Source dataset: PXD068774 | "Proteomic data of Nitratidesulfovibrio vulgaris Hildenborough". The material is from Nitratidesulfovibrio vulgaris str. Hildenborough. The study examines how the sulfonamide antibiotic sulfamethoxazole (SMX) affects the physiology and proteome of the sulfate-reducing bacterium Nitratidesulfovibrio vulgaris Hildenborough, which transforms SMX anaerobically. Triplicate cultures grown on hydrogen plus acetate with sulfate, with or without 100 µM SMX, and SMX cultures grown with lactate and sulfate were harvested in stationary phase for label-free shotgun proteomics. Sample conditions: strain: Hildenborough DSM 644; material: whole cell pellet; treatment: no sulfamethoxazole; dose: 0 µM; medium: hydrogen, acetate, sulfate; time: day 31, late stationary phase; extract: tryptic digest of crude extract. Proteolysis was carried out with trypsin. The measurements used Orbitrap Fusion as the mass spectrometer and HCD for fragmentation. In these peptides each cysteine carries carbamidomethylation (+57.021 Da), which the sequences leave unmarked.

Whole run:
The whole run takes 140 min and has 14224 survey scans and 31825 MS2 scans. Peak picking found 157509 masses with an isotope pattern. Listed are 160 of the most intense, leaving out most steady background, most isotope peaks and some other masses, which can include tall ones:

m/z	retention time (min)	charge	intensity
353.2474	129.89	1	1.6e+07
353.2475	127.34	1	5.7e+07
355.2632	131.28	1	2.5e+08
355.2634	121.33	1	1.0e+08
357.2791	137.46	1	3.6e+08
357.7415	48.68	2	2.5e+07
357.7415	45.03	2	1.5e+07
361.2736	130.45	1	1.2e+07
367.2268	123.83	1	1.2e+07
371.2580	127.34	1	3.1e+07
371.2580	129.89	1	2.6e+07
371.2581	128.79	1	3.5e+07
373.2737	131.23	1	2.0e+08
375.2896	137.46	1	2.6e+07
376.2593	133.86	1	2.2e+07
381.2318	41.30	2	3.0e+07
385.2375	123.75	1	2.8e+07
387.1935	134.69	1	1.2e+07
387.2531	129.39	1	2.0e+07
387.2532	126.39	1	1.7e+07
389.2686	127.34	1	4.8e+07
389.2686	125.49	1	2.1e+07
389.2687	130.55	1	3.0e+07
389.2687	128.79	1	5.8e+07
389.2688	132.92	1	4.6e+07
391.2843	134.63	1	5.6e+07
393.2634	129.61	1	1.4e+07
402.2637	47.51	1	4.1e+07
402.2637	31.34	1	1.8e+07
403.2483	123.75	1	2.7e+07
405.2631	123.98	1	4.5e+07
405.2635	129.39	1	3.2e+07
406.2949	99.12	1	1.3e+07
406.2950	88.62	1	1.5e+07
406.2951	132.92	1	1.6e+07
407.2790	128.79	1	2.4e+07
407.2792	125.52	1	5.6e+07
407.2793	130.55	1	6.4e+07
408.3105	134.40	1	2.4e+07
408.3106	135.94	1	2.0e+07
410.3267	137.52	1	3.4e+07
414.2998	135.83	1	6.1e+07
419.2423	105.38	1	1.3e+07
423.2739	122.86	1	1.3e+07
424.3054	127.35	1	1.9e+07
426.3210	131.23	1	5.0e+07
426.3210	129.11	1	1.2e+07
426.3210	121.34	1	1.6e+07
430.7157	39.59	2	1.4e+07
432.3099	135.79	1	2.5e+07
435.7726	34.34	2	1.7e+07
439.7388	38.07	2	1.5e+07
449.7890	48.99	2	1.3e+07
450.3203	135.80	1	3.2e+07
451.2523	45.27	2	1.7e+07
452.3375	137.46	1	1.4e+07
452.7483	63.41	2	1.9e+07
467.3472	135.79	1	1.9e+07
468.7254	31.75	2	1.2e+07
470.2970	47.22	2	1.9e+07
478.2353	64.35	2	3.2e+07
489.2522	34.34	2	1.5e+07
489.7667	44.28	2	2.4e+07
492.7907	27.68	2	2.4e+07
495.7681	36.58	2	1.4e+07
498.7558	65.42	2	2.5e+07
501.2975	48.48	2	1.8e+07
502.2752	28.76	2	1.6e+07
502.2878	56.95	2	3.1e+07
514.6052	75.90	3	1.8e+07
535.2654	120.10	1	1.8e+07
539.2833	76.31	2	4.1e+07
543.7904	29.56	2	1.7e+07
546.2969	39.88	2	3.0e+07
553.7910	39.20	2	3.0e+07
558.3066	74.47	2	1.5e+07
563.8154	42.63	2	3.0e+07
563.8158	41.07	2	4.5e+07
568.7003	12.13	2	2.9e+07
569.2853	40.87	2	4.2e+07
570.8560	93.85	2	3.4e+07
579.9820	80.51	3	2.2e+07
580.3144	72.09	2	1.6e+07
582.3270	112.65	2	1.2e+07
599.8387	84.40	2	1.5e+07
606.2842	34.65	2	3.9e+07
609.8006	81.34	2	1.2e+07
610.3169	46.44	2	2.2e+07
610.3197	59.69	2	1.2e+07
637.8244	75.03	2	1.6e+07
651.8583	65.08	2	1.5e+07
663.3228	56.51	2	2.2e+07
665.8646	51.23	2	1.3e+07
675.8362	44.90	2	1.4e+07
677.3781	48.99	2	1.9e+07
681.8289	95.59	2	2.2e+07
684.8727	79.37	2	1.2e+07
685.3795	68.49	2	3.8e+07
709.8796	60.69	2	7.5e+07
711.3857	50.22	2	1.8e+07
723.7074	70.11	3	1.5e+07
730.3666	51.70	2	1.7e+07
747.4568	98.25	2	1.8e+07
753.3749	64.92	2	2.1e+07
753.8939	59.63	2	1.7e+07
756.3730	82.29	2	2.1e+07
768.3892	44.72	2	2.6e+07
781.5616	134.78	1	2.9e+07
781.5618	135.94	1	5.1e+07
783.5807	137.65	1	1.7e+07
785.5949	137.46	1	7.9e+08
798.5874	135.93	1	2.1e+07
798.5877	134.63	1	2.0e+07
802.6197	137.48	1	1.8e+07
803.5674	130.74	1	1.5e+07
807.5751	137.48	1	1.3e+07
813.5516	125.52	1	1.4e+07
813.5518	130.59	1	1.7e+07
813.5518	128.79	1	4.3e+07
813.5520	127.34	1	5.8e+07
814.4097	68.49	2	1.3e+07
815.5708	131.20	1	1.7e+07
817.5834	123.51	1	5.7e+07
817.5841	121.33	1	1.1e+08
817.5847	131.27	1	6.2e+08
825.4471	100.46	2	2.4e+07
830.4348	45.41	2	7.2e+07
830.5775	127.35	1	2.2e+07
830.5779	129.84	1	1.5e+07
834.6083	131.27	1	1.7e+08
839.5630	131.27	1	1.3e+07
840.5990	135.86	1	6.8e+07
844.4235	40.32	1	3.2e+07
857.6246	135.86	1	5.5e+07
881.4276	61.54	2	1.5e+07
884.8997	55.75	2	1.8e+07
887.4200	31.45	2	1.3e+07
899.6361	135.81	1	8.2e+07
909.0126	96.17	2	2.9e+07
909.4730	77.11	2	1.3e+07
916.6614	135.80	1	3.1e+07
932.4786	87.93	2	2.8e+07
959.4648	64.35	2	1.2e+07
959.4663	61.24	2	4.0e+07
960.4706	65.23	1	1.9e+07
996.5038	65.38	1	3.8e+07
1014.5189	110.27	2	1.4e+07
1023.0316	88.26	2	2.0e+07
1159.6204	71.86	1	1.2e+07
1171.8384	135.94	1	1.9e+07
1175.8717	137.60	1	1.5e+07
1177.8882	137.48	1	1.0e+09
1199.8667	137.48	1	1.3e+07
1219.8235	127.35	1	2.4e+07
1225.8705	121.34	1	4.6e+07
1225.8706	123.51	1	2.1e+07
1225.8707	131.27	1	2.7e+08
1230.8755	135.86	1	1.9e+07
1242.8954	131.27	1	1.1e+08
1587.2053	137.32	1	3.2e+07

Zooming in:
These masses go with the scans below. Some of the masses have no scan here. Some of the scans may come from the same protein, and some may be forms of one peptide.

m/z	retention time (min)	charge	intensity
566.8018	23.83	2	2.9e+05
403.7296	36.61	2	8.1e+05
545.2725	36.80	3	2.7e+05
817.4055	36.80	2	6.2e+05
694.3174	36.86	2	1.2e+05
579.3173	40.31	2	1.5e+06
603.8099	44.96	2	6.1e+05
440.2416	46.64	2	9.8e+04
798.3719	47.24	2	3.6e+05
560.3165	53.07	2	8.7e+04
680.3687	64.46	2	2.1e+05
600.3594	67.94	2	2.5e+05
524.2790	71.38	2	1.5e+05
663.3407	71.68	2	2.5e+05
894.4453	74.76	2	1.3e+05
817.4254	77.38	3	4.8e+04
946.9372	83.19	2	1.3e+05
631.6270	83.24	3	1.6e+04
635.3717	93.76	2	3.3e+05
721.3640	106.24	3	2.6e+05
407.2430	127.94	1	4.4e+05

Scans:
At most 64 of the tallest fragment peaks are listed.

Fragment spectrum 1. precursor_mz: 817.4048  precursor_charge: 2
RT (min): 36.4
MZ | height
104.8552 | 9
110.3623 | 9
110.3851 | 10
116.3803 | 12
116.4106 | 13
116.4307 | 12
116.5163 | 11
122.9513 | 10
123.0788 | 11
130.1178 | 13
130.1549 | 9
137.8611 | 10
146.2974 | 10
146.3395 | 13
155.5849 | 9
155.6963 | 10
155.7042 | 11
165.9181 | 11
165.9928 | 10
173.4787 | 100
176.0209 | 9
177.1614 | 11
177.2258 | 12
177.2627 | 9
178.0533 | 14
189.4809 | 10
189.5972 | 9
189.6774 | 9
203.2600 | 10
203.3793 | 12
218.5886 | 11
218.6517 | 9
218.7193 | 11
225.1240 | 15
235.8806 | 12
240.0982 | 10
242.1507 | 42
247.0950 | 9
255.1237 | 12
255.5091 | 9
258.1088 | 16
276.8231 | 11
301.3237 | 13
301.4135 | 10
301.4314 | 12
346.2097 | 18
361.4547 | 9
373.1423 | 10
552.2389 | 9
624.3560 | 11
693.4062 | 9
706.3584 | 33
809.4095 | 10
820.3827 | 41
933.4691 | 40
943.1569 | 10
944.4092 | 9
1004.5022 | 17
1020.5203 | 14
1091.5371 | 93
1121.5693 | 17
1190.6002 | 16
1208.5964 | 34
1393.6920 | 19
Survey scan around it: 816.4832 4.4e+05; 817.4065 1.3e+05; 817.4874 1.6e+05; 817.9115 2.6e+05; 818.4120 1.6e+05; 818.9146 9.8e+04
Peak assignments:
820.3827  y7
933.4691  y8 +L
1004.5022  y9 +A
1091.5371  y10 +S
1190.6002  y11 +V
Assignment: SVEQVSALSEETAQR
Match probability: 0.90
Other contenders: nothing close
Looks chimeric with: IQGQSTSNICSIAQK (2+, m/z 817.91): b2 242.1507, y3 346.2097, y6 706.3584, y9 1020.5203, y10 1121.5693, y11 1208.5964

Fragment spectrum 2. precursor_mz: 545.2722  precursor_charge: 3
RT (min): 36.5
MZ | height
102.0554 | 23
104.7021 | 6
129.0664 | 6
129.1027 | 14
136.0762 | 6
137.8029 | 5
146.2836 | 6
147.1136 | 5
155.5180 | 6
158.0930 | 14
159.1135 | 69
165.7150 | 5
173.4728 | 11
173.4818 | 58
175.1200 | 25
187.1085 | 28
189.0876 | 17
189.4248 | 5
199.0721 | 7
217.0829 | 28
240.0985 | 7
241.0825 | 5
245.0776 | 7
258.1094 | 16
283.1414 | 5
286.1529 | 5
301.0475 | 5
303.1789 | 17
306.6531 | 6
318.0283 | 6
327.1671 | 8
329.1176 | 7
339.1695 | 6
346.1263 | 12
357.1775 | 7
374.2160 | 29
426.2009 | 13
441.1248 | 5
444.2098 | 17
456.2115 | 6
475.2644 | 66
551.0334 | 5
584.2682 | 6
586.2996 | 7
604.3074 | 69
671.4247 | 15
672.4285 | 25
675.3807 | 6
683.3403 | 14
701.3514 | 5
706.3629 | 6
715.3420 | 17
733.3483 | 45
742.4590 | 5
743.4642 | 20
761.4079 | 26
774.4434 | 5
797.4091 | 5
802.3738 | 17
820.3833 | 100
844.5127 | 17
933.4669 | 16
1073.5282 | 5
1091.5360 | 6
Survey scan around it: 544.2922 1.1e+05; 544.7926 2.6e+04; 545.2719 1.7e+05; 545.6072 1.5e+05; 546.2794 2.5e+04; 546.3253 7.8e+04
The same neutral mass as scan 1, in a different charge state and at about the same time. Recurring here: scan 1's y7, y8 and y10.
Peak assignments:
175.1200  y1 +R
303.1789  y2 +Q
374.2160  y3 +A
475.2644  y4 +T
604.3074  y5 +E
733.3483  y6 +E
820.3833  y7 +S
933.4669  y8 +L
1091.5360  y10 +SA
187.1085  b2 +SV
444.2098  b4 +EQ
701.3514  b7 +VSA
158.0930  y1-NH3
286.1529  y2-NH3
586.2996  y5-H2O
715.3420  y6-H2O
802.3738  y7-H2O
1073.5282  y10-H2O
426.2009  b4-H2O
683.3403  b7-H2O
797.4091  b8-NH3
159.1135  a2
189.0876  int SE-CO
199.0721  int SE-H2O
217.0829  int SE
240.0985  int EQ-H2O
258.1094  int EQ
339.1695  int VEQ-H2O
346.1263  int SEE
357.1775  int VEQ
102.0554  E immonium
Assignment: SVEQVSALSEETAQR
Match probability: 0.99
Other contenders: nothing close

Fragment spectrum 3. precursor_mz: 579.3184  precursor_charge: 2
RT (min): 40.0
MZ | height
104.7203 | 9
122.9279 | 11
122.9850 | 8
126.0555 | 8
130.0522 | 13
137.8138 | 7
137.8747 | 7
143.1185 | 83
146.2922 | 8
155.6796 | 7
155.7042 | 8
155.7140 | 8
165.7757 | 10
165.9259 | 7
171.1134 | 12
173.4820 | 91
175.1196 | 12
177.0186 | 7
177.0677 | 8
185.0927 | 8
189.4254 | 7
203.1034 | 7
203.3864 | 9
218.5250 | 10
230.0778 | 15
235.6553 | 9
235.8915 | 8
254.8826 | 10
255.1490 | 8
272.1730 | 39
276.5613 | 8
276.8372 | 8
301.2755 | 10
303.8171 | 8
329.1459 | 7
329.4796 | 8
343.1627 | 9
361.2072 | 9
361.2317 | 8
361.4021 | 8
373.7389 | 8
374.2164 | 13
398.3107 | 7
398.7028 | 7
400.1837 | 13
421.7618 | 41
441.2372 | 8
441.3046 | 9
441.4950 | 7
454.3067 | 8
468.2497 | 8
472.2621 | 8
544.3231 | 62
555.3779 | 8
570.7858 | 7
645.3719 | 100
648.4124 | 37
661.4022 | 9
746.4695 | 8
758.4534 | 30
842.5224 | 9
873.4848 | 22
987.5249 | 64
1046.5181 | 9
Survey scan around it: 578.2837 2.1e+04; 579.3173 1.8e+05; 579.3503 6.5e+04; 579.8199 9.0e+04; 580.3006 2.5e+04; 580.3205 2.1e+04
Peak assignments:
175.1196  y1 +R
374.2164  y3 +AQ
544.3231  y5 +GL
645.3719  y6 +T
758.4534  y7 +L
873.4848  y8 +D
987.5249  y9 +N
171.1134  b2 +AV
400.1837  b4 +ND
143.1185  a2
329.1459  int VND
343.1627  int NDL
Assignment: AVNDLTGLAQR
Match probability: 0.99
Other contenders: nothing close

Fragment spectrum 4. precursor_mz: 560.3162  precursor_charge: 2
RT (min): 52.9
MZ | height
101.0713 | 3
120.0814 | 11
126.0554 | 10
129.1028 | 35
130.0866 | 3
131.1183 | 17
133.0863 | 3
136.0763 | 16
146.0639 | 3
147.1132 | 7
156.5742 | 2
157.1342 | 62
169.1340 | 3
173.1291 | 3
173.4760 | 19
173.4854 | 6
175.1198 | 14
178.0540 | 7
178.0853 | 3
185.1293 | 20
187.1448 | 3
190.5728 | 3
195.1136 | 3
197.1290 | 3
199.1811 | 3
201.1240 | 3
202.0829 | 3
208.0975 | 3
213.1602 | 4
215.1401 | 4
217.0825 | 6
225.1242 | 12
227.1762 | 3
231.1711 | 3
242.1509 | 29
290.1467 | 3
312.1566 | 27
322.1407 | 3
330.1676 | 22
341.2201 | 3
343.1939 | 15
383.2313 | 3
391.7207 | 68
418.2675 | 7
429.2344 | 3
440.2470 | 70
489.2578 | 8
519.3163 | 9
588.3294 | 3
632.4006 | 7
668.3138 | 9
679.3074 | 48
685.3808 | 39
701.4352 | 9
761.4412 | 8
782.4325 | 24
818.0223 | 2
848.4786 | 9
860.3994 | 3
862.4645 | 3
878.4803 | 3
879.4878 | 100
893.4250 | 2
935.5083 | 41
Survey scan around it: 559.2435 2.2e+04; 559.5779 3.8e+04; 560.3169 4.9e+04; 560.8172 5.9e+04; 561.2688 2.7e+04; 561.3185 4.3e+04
Peak assignments:
147.1132  y1 +K
418.2675  y4 +SAL
519.3163  y5 +T
632.4006  y6 +I
761.4412  y7 +E
848.4786  y8 +S
935.5083  y9 +S
185.1293  b2 +AI
129.1028  y1-H2O
130.0866  y1-NH3
157.1342  a2
Assignment: AISSEITSALK
Match probability: 0.99
Other contenders: nothing close
Looks chimeric with: LQPPPVGAWR (2+, m/z 560.82): y1 175.1198, b2 242.1509, y4 489.2578, y5 588.3294, y6 685.3808, y7 782.4325, y8 879.4878

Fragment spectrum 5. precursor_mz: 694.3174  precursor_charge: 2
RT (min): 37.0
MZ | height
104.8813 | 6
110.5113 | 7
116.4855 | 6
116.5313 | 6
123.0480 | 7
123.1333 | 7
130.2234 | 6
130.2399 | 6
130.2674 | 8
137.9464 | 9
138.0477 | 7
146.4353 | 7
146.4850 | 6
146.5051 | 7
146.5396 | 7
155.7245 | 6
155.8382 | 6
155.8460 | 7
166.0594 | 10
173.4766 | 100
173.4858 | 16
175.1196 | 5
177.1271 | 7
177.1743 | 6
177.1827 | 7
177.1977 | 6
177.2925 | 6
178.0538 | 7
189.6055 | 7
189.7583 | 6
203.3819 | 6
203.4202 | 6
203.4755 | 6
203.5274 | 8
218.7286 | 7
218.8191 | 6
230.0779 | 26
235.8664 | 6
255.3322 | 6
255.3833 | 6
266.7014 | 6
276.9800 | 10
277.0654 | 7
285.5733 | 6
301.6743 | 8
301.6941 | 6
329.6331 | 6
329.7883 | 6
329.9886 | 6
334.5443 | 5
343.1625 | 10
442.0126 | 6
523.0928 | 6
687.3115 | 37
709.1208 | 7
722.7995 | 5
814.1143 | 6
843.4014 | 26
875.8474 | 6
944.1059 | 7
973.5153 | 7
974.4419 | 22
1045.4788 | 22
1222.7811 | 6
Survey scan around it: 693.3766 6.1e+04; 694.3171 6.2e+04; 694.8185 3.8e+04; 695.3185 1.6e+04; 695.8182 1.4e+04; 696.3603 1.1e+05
Peak assignments:
175.1196  y1 +R
687.3115  y6
843.4014  y8 +GV
974.4419  y9 +M
1045.4788  y10 +A
230.0779  b2 +DN
343.1625  b3 +I
Assignment: DNIAMGVPNADDR
Match probability: 0.99
Other contenders: nothing close

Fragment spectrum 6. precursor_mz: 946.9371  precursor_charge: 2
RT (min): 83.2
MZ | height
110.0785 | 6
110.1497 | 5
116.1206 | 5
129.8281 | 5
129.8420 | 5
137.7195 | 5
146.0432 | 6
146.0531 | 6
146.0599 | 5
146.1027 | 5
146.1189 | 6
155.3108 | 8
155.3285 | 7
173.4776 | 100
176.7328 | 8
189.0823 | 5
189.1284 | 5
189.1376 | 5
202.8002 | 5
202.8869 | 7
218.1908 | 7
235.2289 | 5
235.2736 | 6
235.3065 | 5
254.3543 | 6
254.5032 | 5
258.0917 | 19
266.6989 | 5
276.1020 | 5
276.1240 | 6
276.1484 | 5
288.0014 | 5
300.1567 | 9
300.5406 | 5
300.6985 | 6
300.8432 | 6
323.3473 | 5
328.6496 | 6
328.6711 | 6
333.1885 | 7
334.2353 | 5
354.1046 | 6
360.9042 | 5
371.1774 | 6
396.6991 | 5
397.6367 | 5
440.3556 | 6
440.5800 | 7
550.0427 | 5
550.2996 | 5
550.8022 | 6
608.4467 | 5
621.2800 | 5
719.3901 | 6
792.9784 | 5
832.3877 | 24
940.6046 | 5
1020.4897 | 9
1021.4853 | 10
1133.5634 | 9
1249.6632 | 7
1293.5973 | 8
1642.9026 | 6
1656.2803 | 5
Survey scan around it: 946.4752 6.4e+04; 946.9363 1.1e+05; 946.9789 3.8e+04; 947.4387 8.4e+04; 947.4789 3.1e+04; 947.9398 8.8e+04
Peak assignments:
333.1885  y3 +TGR
719.3901  y6 +CLL
1020.4897  y9 +DAD
1133.5634  y10 +I
1293.5973  y11 +C
832.3877  y14++ +PCL
1021.4853  y9 M+1
Assignment: TGAPCLCIDADCLLTGR
Match probability: 0.90
Other contenders: nothing close

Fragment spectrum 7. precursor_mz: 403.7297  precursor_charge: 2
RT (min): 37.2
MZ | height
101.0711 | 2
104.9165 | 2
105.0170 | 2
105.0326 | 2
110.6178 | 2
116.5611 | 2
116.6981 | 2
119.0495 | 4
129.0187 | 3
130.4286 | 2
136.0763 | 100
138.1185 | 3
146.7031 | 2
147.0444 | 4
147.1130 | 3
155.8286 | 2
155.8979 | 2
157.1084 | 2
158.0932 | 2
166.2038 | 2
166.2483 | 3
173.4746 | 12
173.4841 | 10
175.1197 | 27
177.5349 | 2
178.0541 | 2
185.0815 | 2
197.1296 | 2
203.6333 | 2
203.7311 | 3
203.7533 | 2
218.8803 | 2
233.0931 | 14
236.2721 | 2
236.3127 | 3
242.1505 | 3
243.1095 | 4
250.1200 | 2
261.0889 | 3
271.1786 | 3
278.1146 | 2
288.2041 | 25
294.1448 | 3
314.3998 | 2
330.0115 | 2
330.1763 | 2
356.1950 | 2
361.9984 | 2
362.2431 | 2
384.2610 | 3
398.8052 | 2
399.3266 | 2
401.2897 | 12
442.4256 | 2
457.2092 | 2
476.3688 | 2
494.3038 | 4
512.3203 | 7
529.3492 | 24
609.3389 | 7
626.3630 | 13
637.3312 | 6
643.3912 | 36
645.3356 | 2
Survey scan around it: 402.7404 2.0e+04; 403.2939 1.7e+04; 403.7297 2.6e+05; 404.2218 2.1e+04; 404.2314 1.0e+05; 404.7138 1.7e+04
Peak assignments: no ion series assigned
Assignment: none found

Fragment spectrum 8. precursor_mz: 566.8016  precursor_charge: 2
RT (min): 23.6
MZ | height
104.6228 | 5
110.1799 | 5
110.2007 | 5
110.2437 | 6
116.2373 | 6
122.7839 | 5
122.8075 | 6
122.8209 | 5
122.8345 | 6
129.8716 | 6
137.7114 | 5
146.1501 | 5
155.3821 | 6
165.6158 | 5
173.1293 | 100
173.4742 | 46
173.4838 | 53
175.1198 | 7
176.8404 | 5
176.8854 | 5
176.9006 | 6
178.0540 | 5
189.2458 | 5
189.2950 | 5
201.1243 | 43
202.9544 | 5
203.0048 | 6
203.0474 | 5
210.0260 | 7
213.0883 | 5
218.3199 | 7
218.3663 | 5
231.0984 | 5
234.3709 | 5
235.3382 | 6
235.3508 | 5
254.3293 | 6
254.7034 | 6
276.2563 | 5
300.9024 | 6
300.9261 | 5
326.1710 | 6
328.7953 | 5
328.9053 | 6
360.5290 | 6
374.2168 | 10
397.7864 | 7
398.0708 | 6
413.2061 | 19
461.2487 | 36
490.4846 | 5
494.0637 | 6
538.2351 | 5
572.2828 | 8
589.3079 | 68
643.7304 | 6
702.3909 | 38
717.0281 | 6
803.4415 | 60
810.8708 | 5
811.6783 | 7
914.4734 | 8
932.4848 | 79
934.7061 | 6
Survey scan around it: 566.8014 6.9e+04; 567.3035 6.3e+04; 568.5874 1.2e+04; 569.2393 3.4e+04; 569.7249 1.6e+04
Peak assignments:
175.1198  y1 +R
374.2168  y4 +GAA
461.2487  y5 +S
589.3079  y6 +Q
702.3909  y7 +I
803.4415  y8 +T
932.4848  y9 +E
201.1243  b2 +SI
572.2828  y6-NH3
914.4734  y9-H2O
413.2061  b4-H2O
173.1293  a2
213.0883  int ET-H2O
231.0984  int ET
Assignment: SIETIQSGAAR
Match probability: 0.99
Other contenders: nothing close

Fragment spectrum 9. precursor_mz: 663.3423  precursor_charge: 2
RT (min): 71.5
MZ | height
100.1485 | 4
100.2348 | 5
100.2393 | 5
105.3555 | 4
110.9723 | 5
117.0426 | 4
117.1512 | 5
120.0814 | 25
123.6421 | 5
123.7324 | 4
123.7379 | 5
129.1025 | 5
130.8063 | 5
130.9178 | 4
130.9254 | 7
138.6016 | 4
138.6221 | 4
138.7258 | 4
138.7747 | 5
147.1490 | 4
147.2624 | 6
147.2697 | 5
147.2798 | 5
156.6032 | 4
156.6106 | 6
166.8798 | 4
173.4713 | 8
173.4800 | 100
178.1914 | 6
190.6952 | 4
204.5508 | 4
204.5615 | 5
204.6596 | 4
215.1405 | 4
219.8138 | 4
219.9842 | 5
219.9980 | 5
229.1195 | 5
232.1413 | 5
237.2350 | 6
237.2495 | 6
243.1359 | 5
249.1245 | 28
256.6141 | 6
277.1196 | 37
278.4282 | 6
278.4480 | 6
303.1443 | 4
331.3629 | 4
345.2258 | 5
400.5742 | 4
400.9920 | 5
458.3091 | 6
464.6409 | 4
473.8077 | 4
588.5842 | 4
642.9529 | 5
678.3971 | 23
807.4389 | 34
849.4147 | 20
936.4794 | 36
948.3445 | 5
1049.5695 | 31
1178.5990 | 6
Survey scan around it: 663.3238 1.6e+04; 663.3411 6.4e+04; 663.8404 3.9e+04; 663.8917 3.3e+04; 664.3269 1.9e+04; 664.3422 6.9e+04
Peak assignments:
232.1413  y2 +GR
345.2258  y3 +I
458.3091  y4 +I
678.3971  y6 +GY
807.4389  y7 +E
936.4794  y8 +E
1049.5695  y9 +L
1178.5990  y10 +E
277.1196  b2 +FE
249.1245  a2
120.0814  F immonium
Assignment: FELEEGYIIGR
Match probability: 0.99
Other contenders: nothing close

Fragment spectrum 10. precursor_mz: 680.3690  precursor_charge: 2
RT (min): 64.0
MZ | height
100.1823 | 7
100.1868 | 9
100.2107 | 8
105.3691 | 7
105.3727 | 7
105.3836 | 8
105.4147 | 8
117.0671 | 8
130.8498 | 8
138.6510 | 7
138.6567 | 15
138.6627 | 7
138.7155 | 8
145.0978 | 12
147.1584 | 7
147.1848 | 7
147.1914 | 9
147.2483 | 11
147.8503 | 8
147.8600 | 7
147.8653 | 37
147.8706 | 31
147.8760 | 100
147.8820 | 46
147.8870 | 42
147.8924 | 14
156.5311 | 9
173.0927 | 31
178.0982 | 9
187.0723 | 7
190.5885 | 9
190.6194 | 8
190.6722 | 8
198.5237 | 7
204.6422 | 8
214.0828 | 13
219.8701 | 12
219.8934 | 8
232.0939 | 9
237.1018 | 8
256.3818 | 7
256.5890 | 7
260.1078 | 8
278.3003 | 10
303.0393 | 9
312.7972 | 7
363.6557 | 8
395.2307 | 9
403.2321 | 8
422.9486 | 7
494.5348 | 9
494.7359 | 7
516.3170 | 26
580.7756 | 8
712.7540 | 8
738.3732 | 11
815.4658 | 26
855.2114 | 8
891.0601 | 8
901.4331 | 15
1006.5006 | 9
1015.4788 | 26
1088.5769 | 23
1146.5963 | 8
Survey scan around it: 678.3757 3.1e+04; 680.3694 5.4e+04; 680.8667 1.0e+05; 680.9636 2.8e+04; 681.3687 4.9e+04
Peak assignments:
516.3170  y5
901.4331  b8
Assignment: CKLAELEGALQK
Match probability: 0.30
Other contenders: nothing close

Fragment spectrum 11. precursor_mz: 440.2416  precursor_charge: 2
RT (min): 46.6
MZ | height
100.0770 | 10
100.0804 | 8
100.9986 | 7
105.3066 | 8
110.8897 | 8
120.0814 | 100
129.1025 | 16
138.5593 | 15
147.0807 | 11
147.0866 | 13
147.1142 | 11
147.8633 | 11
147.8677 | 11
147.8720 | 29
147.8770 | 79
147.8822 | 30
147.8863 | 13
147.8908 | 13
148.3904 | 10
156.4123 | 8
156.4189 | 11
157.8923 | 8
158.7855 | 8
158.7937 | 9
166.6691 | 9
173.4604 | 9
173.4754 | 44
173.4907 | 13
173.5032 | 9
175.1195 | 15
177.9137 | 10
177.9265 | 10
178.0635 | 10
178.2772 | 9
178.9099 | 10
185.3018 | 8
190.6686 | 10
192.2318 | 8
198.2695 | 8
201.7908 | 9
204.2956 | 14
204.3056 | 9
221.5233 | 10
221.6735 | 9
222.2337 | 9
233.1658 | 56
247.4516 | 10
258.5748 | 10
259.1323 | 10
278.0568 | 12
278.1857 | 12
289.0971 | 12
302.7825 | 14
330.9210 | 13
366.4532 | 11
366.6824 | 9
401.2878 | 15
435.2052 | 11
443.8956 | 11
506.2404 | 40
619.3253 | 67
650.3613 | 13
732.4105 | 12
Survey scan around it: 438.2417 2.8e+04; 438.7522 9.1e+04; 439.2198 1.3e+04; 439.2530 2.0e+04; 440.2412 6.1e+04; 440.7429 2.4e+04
Peak assignments:
147.1142  y1 +K
435.2052  y4 +CGA
506.2404  y5 +A
619.3253  y6 +I
732.4105  y7 +L
129.1025  y1-H2O
233.1658  a2
289.0971  int ACG
120.0814  F immonium
Assignment: FLIACGAK
Match probability: 0.90
Other contenders: nothing close

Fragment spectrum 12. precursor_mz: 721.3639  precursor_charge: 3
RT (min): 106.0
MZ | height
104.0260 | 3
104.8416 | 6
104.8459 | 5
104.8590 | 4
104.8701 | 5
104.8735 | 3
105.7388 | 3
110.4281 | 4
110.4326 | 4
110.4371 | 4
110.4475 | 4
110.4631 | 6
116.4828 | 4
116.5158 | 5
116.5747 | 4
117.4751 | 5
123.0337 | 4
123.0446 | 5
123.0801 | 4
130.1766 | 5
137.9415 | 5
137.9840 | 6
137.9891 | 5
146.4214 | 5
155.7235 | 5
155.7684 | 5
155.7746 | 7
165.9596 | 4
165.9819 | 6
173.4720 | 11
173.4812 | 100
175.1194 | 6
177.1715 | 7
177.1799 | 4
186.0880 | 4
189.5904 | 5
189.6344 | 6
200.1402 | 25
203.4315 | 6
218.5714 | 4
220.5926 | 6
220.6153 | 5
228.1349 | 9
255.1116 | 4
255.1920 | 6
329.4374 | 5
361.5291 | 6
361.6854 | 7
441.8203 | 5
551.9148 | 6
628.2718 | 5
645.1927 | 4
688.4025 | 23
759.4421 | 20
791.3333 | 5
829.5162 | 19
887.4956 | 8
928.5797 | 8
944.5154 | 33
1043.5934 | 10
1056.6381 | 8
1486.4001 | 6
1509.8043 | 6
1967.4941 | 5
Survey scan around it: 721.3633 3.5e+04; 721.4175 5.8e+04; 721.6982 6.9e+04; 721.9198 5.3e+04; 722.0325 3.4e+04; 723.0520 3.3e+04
Peak assignments:
175.1194  y1 +R
688.4025  y6
759.4421  y7 +A
887.4956  y8 +Q
944.5154  y9 +G
1043.5934  y10 +V
228.1349  b2 +NI
791.3333  b7
200.1402  a2
Assignment: NISSMEEVASAVGQATVLAER
Match probability: 0.90
Other contenders: nothing close

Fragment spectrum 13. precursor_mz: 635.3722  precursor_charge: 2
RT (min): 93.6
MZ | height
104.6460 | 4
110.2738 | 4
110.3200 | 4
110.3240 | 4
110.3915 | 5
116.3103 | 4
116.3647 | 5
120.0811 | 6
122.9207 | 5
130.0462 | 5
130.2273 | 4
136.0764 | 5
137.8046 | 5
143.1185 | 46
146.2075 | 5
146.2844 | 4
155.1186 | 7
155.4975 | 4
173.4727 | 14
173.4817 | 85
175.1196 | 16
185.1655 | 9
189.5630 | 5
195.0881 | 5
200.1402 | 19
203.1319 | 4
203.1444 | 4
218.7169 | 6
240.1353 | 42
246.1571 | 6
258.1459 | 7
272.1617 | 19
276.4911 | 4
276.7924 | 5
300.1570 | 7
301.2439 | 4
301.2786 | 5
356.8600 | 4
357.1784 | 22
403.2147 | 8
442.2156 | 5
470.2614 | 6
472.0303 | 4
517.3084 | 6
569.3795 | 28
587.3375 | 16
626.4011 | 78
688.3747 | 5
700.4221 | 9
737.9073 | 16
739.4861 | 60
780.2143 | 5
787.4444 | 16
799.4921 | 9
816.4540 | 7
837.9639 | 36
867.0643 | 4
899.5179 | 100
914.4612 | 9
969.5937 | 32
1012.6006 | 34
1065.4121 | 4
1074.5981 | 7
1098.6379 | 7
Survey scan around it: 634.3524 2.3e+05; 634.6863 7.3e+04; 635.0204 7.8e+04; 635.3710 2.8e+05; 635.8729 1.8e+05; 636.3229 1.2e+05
Peak assignments:
175.1196  y1 +R
246.1571  y2 +A
569.3795  y5 +PLL
626.4011  y6 +G
739.4861  y7 +L
899.5179  y8 +C
1012.6006  y9 +L
258.1459  b3 +ASV
240.1353  b3-H2O
Assignment: ASVLCLGPLLAR
Match probability: 0.99
Other contenders: nothing close

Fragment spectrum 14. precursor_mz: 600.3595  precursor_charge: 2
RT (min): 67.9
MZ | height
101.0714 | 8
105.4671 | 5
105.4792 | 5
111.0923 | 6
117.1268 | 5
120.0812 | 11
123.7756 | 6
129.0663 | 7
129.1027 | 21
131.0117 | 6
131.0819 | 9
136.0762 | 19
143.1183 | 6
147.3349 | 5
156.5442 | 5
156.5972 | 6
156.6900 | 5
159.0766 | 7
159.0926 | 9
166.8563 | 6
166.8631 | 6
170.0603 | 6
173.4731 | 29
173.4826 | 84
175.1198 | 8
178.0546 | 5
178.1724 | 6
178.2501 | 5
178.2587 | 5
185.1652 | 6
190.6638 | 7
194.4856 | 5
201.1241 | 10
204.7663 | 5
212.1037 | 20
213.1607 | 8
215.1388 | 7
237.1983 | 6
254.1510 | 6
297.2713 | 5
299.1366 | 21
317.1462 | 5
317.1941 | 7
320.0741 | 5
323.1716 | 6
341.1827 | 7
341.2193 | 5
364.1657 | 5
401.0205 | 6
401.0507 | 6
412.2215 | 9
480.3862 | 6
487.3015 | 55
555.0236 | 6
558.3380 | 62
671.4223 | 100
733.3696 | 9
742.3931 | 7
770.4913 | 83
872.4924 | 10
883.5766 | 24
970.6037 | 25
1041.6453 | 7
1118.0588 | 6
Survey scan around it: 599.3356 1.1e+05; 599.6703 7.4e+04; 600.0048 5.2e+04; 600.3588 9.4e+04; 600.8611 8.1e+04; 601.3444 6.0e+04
Peak assignments:
175.1198  y1 +R
317.1941  y3 +AA
487.3015  y5 +GL
558.3380  y6 +A
671.4223  y7 +L
770.4913  y8 +V
883.5766  y9 +L
970.6037  y10 +S
1041.6453  y11 +A
159.0766  b2 +AS
317.1462  b4 +AS
212.1037  b3-H2O
299.1366  b4-H2O
412.2215  b5-H2O
131.0819  a2
101.0714  int AG-CO
129.0663  int AG
185.1652  int LV-CO
201.1241  int SL
213.1607  int LV
341.2193  int VLAG
Assignment: ASASLVLAGLAAR
Match probability: 0.99
Other contenders: nothing close

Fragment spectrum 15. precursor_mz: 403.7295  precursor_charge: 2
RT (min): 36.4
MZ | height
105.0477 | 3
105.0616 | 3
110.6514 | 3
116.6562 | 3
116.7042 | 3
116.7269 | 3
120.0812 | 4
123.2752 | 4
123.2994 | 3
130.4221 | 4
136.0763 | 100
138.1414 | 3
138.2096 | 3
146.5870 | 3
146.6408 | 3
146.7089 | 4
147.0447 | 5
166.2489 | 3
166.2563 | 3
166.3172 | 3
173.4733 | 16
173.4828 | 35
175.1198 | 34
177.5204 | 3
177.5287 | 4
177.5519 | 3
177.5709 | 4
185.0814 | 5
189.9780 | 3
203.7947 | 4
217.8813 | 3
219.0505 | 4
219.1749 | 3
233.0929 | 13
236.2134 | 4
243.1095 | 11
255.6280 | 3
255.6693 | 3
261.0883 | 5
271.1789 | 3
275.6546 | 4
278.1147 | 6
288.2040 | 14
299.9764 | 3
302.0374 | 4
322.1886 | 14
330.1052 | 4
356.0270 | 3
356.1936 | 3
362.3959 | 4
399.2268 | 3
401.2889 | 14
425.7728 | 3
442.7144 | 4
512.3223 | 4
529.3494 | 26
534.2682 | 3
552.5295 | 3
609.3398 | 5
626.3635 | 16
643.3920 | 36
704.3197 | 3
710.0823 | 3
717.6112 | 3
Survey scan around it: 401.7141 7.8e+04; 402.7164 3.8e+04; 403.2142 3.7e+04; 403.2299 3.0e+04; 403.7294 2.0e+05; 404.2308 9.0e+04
Peak assignments: no ion series assigned
Assignment: no confident match

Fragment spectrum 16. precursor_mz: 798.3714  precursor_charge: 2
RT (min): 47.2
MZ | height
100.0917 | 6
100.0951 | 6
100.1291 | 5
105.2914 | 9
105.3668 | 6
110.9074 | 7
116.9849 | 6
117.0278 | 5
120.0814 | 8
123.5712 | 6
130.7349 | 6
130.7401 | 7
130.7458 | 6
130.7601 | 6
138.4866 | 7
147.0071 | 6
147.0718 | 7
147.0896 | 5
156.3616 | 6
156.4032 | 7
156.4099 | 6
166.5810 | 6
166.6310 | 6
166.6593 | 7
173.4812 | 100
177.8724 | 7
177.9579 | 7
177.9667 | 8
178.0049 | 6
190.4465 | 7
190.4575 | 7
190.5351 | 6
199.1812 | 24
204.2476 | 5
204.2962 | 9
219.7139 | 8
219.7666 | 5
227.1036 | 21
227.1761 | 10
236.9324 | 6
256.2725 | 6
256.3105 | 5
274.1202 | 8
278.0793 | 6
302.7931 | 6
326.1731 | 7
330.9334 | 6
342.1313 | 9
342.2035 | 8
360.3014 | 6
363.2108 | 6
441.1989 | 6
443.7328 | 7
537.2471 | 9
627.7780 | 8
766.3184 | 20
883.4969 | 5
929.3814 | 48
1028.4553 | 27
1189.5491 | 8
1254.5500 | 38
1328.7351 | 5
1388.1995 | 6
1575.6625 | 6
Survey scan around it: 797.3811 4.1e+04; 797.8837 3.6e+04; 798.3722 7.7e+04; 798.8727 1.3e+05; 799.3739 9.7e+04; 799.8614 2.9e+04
Peak assignments:
537.2471  y4
766.3184  y6 +ND
929.3814  y7 +Y
1028.4553  y8 +V
1254.5500  y10 +PE
627.7780  y10++
227.1761  b2 +LL
342.2035  b3 +D
199.1812  a2
326.1731  int LDP
342.1313  int DPE
441.1989  int DPEV
Assignment: LLDPEVYNDTTCR
Match probability: 0.99
Other contenders: nothing close

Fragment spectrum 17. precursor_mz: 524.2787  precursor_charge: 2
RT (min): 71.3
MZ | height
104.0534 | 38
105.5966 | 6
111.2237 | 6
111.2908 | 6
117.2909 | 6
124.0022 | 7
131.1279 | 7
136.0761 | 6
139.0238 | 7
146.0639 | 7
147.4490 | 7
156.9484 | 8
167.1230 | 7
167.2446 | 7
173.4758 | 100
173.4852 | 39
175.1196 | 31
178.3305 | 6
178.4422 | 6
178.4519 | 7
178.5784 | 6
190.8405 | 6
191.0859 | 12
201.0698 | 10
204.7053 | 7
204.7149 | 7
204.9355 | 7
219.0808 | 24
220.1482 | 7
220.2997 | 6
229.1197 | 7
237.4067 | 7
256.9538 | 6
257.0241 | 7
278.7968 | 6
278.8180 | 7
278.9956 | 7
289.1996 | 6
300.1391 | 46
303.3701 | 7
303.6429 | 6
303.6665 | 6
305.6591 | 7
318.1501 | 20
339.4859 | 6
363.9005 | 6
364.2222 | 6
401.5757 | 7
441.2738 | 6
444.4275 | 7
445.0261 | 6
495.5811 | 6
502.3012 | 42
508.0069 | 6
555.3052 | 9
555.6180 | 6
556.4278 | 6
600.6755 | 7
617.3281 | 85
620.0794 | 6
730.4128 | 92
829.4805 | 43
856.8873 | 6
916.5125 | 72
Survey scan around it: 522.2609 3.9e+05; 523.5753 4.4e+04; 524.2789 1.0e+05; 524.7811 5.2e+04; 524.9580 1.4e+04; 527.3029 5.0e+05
Peak assignments:
175.1196  y1 +R
502.3012  y4 +LVD
617.3281  y5 +D
730.4128  y6 +I
829.4805  y7 +V
916.5125  y8 +S
219.0808  b2 +MS
318.1501  b3 +V
201.0698  b2-H2O
300.1391  b3-H2O
191.0859  a2
229.1197  int ID
441.2738  int VIDL
104.0534  M immonium
Assignment: MSVIDLVDR
Match probability: 0.99
Other contenders: nothing close

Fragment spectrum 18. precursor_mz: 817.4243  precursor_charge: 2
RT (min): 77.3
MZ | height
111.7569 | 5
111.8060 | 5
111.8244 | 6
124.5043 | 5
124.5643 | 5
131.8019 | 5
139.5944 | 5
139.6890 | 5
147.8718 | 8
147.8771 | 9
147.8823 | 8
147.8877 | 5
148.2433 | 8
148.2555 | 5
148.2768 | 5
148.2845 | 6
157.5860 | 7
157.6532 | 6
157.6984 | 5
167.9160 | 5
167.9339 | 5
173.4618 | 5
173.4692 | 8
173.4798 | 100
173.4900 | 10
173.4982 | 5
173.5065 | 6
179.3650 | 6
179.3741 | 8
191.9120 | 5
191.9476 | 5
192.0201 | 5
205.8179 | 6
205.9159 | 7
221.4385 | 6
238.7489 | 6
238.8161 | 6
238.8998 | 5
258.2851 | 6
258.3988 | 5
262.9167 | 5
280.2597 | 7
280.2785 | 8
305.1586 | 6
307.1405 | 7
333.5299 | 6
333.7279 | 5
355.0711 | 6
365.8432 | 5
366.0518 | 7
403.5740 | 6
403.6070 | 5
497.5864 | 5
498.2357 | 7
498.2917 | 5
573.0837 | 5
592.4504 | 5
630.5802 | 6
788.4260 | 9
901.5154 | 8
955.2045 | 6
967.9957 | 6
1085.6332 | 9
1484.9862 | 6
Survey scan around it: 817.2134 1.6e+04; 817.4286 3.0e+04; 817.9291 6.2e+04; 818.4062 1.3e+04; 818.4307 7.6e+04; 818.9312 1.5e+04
Peak assignments: no ion series assigned
Assignment: unassigned

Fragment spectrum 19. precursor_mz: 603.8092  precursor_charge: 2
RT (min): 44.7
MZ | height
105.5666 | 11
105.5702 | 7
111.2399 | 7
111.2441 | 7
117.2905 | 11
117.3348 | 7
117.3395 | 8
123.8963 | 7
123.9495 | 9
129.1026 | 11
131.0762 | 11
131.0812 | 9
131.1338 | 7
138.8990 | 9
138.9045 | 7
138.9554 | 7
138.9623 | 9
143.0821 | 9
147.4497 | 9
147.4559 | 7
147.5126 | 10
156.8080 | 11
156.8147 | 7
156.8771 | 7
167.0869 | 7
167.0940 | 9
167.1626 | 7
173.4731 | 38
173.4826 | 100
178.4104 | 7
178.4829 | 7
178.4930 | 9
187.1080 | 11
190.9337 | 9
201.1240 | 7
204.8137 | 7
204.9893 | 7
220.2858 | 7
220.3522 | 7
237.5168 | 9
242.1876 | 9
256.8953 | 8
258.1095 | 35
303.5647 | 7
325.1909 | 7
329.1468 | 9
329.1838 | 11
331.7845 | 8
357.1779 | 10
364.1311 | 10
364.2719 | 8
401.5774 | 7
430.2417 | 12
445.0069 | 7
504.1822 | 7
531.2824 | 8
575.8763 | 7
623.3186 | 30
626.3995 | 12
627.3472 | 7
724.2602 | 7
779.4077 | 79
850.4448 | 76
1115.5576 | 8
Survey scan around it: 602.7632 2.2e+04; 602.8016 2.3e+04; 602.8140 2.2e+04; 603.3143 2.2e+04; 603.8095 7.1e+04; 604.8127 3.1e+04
Peak assignments:
623.3186  y5
779.4077  y7 +GV
850.4448  y8 +A
143.0821  b2 +AA
258.1095  b3 +D
357.1779  b4 +V
329.1838  a4
Assignment: AADVAGVTEFAR
Match probability: 0.90
Other contenders: nothing close

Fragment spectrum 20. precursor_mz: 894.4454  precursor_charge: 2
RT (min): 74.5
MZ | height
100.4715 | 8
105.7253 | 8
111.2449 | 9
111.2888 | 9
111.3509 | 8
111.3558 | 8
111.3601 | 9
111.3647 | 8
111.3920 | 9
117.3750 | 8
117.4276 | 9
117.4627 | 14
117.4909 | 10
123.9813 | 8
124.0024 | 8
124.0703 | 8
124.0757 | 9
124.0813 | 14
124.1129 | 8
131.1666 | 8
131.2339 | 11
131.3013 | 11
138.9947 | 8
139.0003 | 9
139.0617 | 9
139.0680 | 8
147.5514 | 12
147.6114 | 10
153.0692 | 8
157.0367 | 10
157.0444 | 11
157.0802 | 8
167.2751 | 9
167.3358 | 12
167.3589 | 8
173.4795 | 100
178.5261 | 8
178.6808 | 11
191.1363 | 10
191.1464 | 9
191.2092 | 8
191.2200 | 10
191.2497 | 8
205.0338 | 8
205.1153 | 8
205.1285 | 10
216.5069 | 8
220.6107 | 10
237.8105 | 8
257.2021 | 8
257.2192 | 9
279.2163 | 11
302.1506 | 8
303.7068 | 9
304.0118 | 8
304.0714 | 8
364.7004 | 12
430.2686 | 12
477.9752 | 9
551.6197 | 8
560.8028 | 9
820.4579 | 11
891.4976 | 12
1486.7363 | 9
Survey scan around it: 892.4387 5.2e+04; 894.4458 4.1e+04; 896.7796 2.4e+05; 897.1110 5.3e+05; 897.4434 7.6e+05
Peak assignments:
430.2686  y4
820.4579  y8
891.4976  y9 +A
Assignment: LAEEYAGYAVFGSPVSK
Match probability: 0.60
Other contenders: nothing close

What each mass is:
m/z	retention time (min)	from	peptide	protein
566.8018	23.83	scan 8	SIETIQSGAAR	Methyl-accepting chemotaxis protein (Q72DJ4)
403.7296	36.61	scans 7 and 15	not assigned	-
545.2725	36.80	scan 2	SVEQVSALSEETAQR	Methyl-accepting chemotaxis protein (Q72DJ4)
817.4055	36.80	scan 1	SVEQVSALSEETAQR	Methyl-accepting chemotaxis protein (Q72DJ4)
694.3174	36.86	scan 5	DNIAMGVPNADDR	ABC transporter, ATP-binding protein/permease protein (Q72DB2)
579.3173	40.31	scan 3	AVNDLTGLAQR	Methyl-accepting chemotaxis protein (Q72DJ4)
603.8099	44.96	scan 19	AADVAGVTEFAR	ABC transporter, ATP-binding protein/permease protein (Q72DB2)
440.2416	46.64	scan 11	FLIACGAK	murA
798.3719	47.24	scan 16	LLDPEVYNDTTCR	Nucleotide-diphospho-sugar transferase domain-containing protein (Q72EA9)
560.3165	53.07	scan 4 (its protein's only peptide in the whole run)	AISSEITSALK	Membrane protein, putative (Q727S5) (rests on one peptide)
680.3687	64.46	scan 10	CKLAELEGALQK (only a guess)	-
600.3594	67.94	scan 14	ASASLVLAGLAAR	murA
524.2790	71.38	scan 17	MSVIDLVDR	ABC transporter, ATP-binding protein/permease protein (Q72DB2)
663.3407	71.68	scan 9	FELEEGYIIGR	murA
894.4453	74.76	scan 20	LAEEYAGYAVFGSPVSK (uncertain)	ABC transporter, ATP-binding protein/permease protein (Q72DB2), if the peptide is right
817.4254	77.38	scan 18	not assigned	-
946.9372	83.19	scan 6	TGAPCLCIDADCLLTGR	Nucleotide-diphospho-sugar transferase domain-containing protein (Q72EA9)
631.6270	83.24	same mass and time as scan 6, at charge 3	TGAPCLCIDADCLLTGR	Nucleotide-diphospho-sugar transferase domain-containing protein (Q72EA9)
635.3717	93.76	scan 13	ASVLCLGPLLAR	murA
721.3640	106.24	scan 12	NISSMEEVASAVGQATVLAER	Methyl-accepting chemotaxis protein (Q72DJ4)
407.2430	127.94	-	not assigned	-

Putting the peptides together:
- Scans 1, 2, 3, 8 and 12: 4 peptides of Methyl-accepting chemotaxis protein (DVU_0935, Q72DJ4). These scans cover residues 726-757, 796-810 and 817-827 of its 834 residues.
- Scans 5, 17 and 19: 3 peptides of ABC transporter, ATP-binding protein/permease protein (DVU_1017, Q72DB2). These scans cover residues 617-629, 634-645 and 720-728 of its 776 residues. Scan 20 may belong here too.
- Scans 6 and 16: 2 peptides of Nucleotide-diphospho-sugar transferase domain-containing protein (DVU_0669, Q72EA9). These scans cover residues 84-100 and 191-203 of its 256 residues.
- Scans 9, 11, 13 and 14: 4 peptides of UDP-N-acetylglucosamine 1-carboxyvinyltransferase (murA, Q726D3). These scans cover residues 92-103, 136-146, 196-203 and 371-383 of its 417 residues.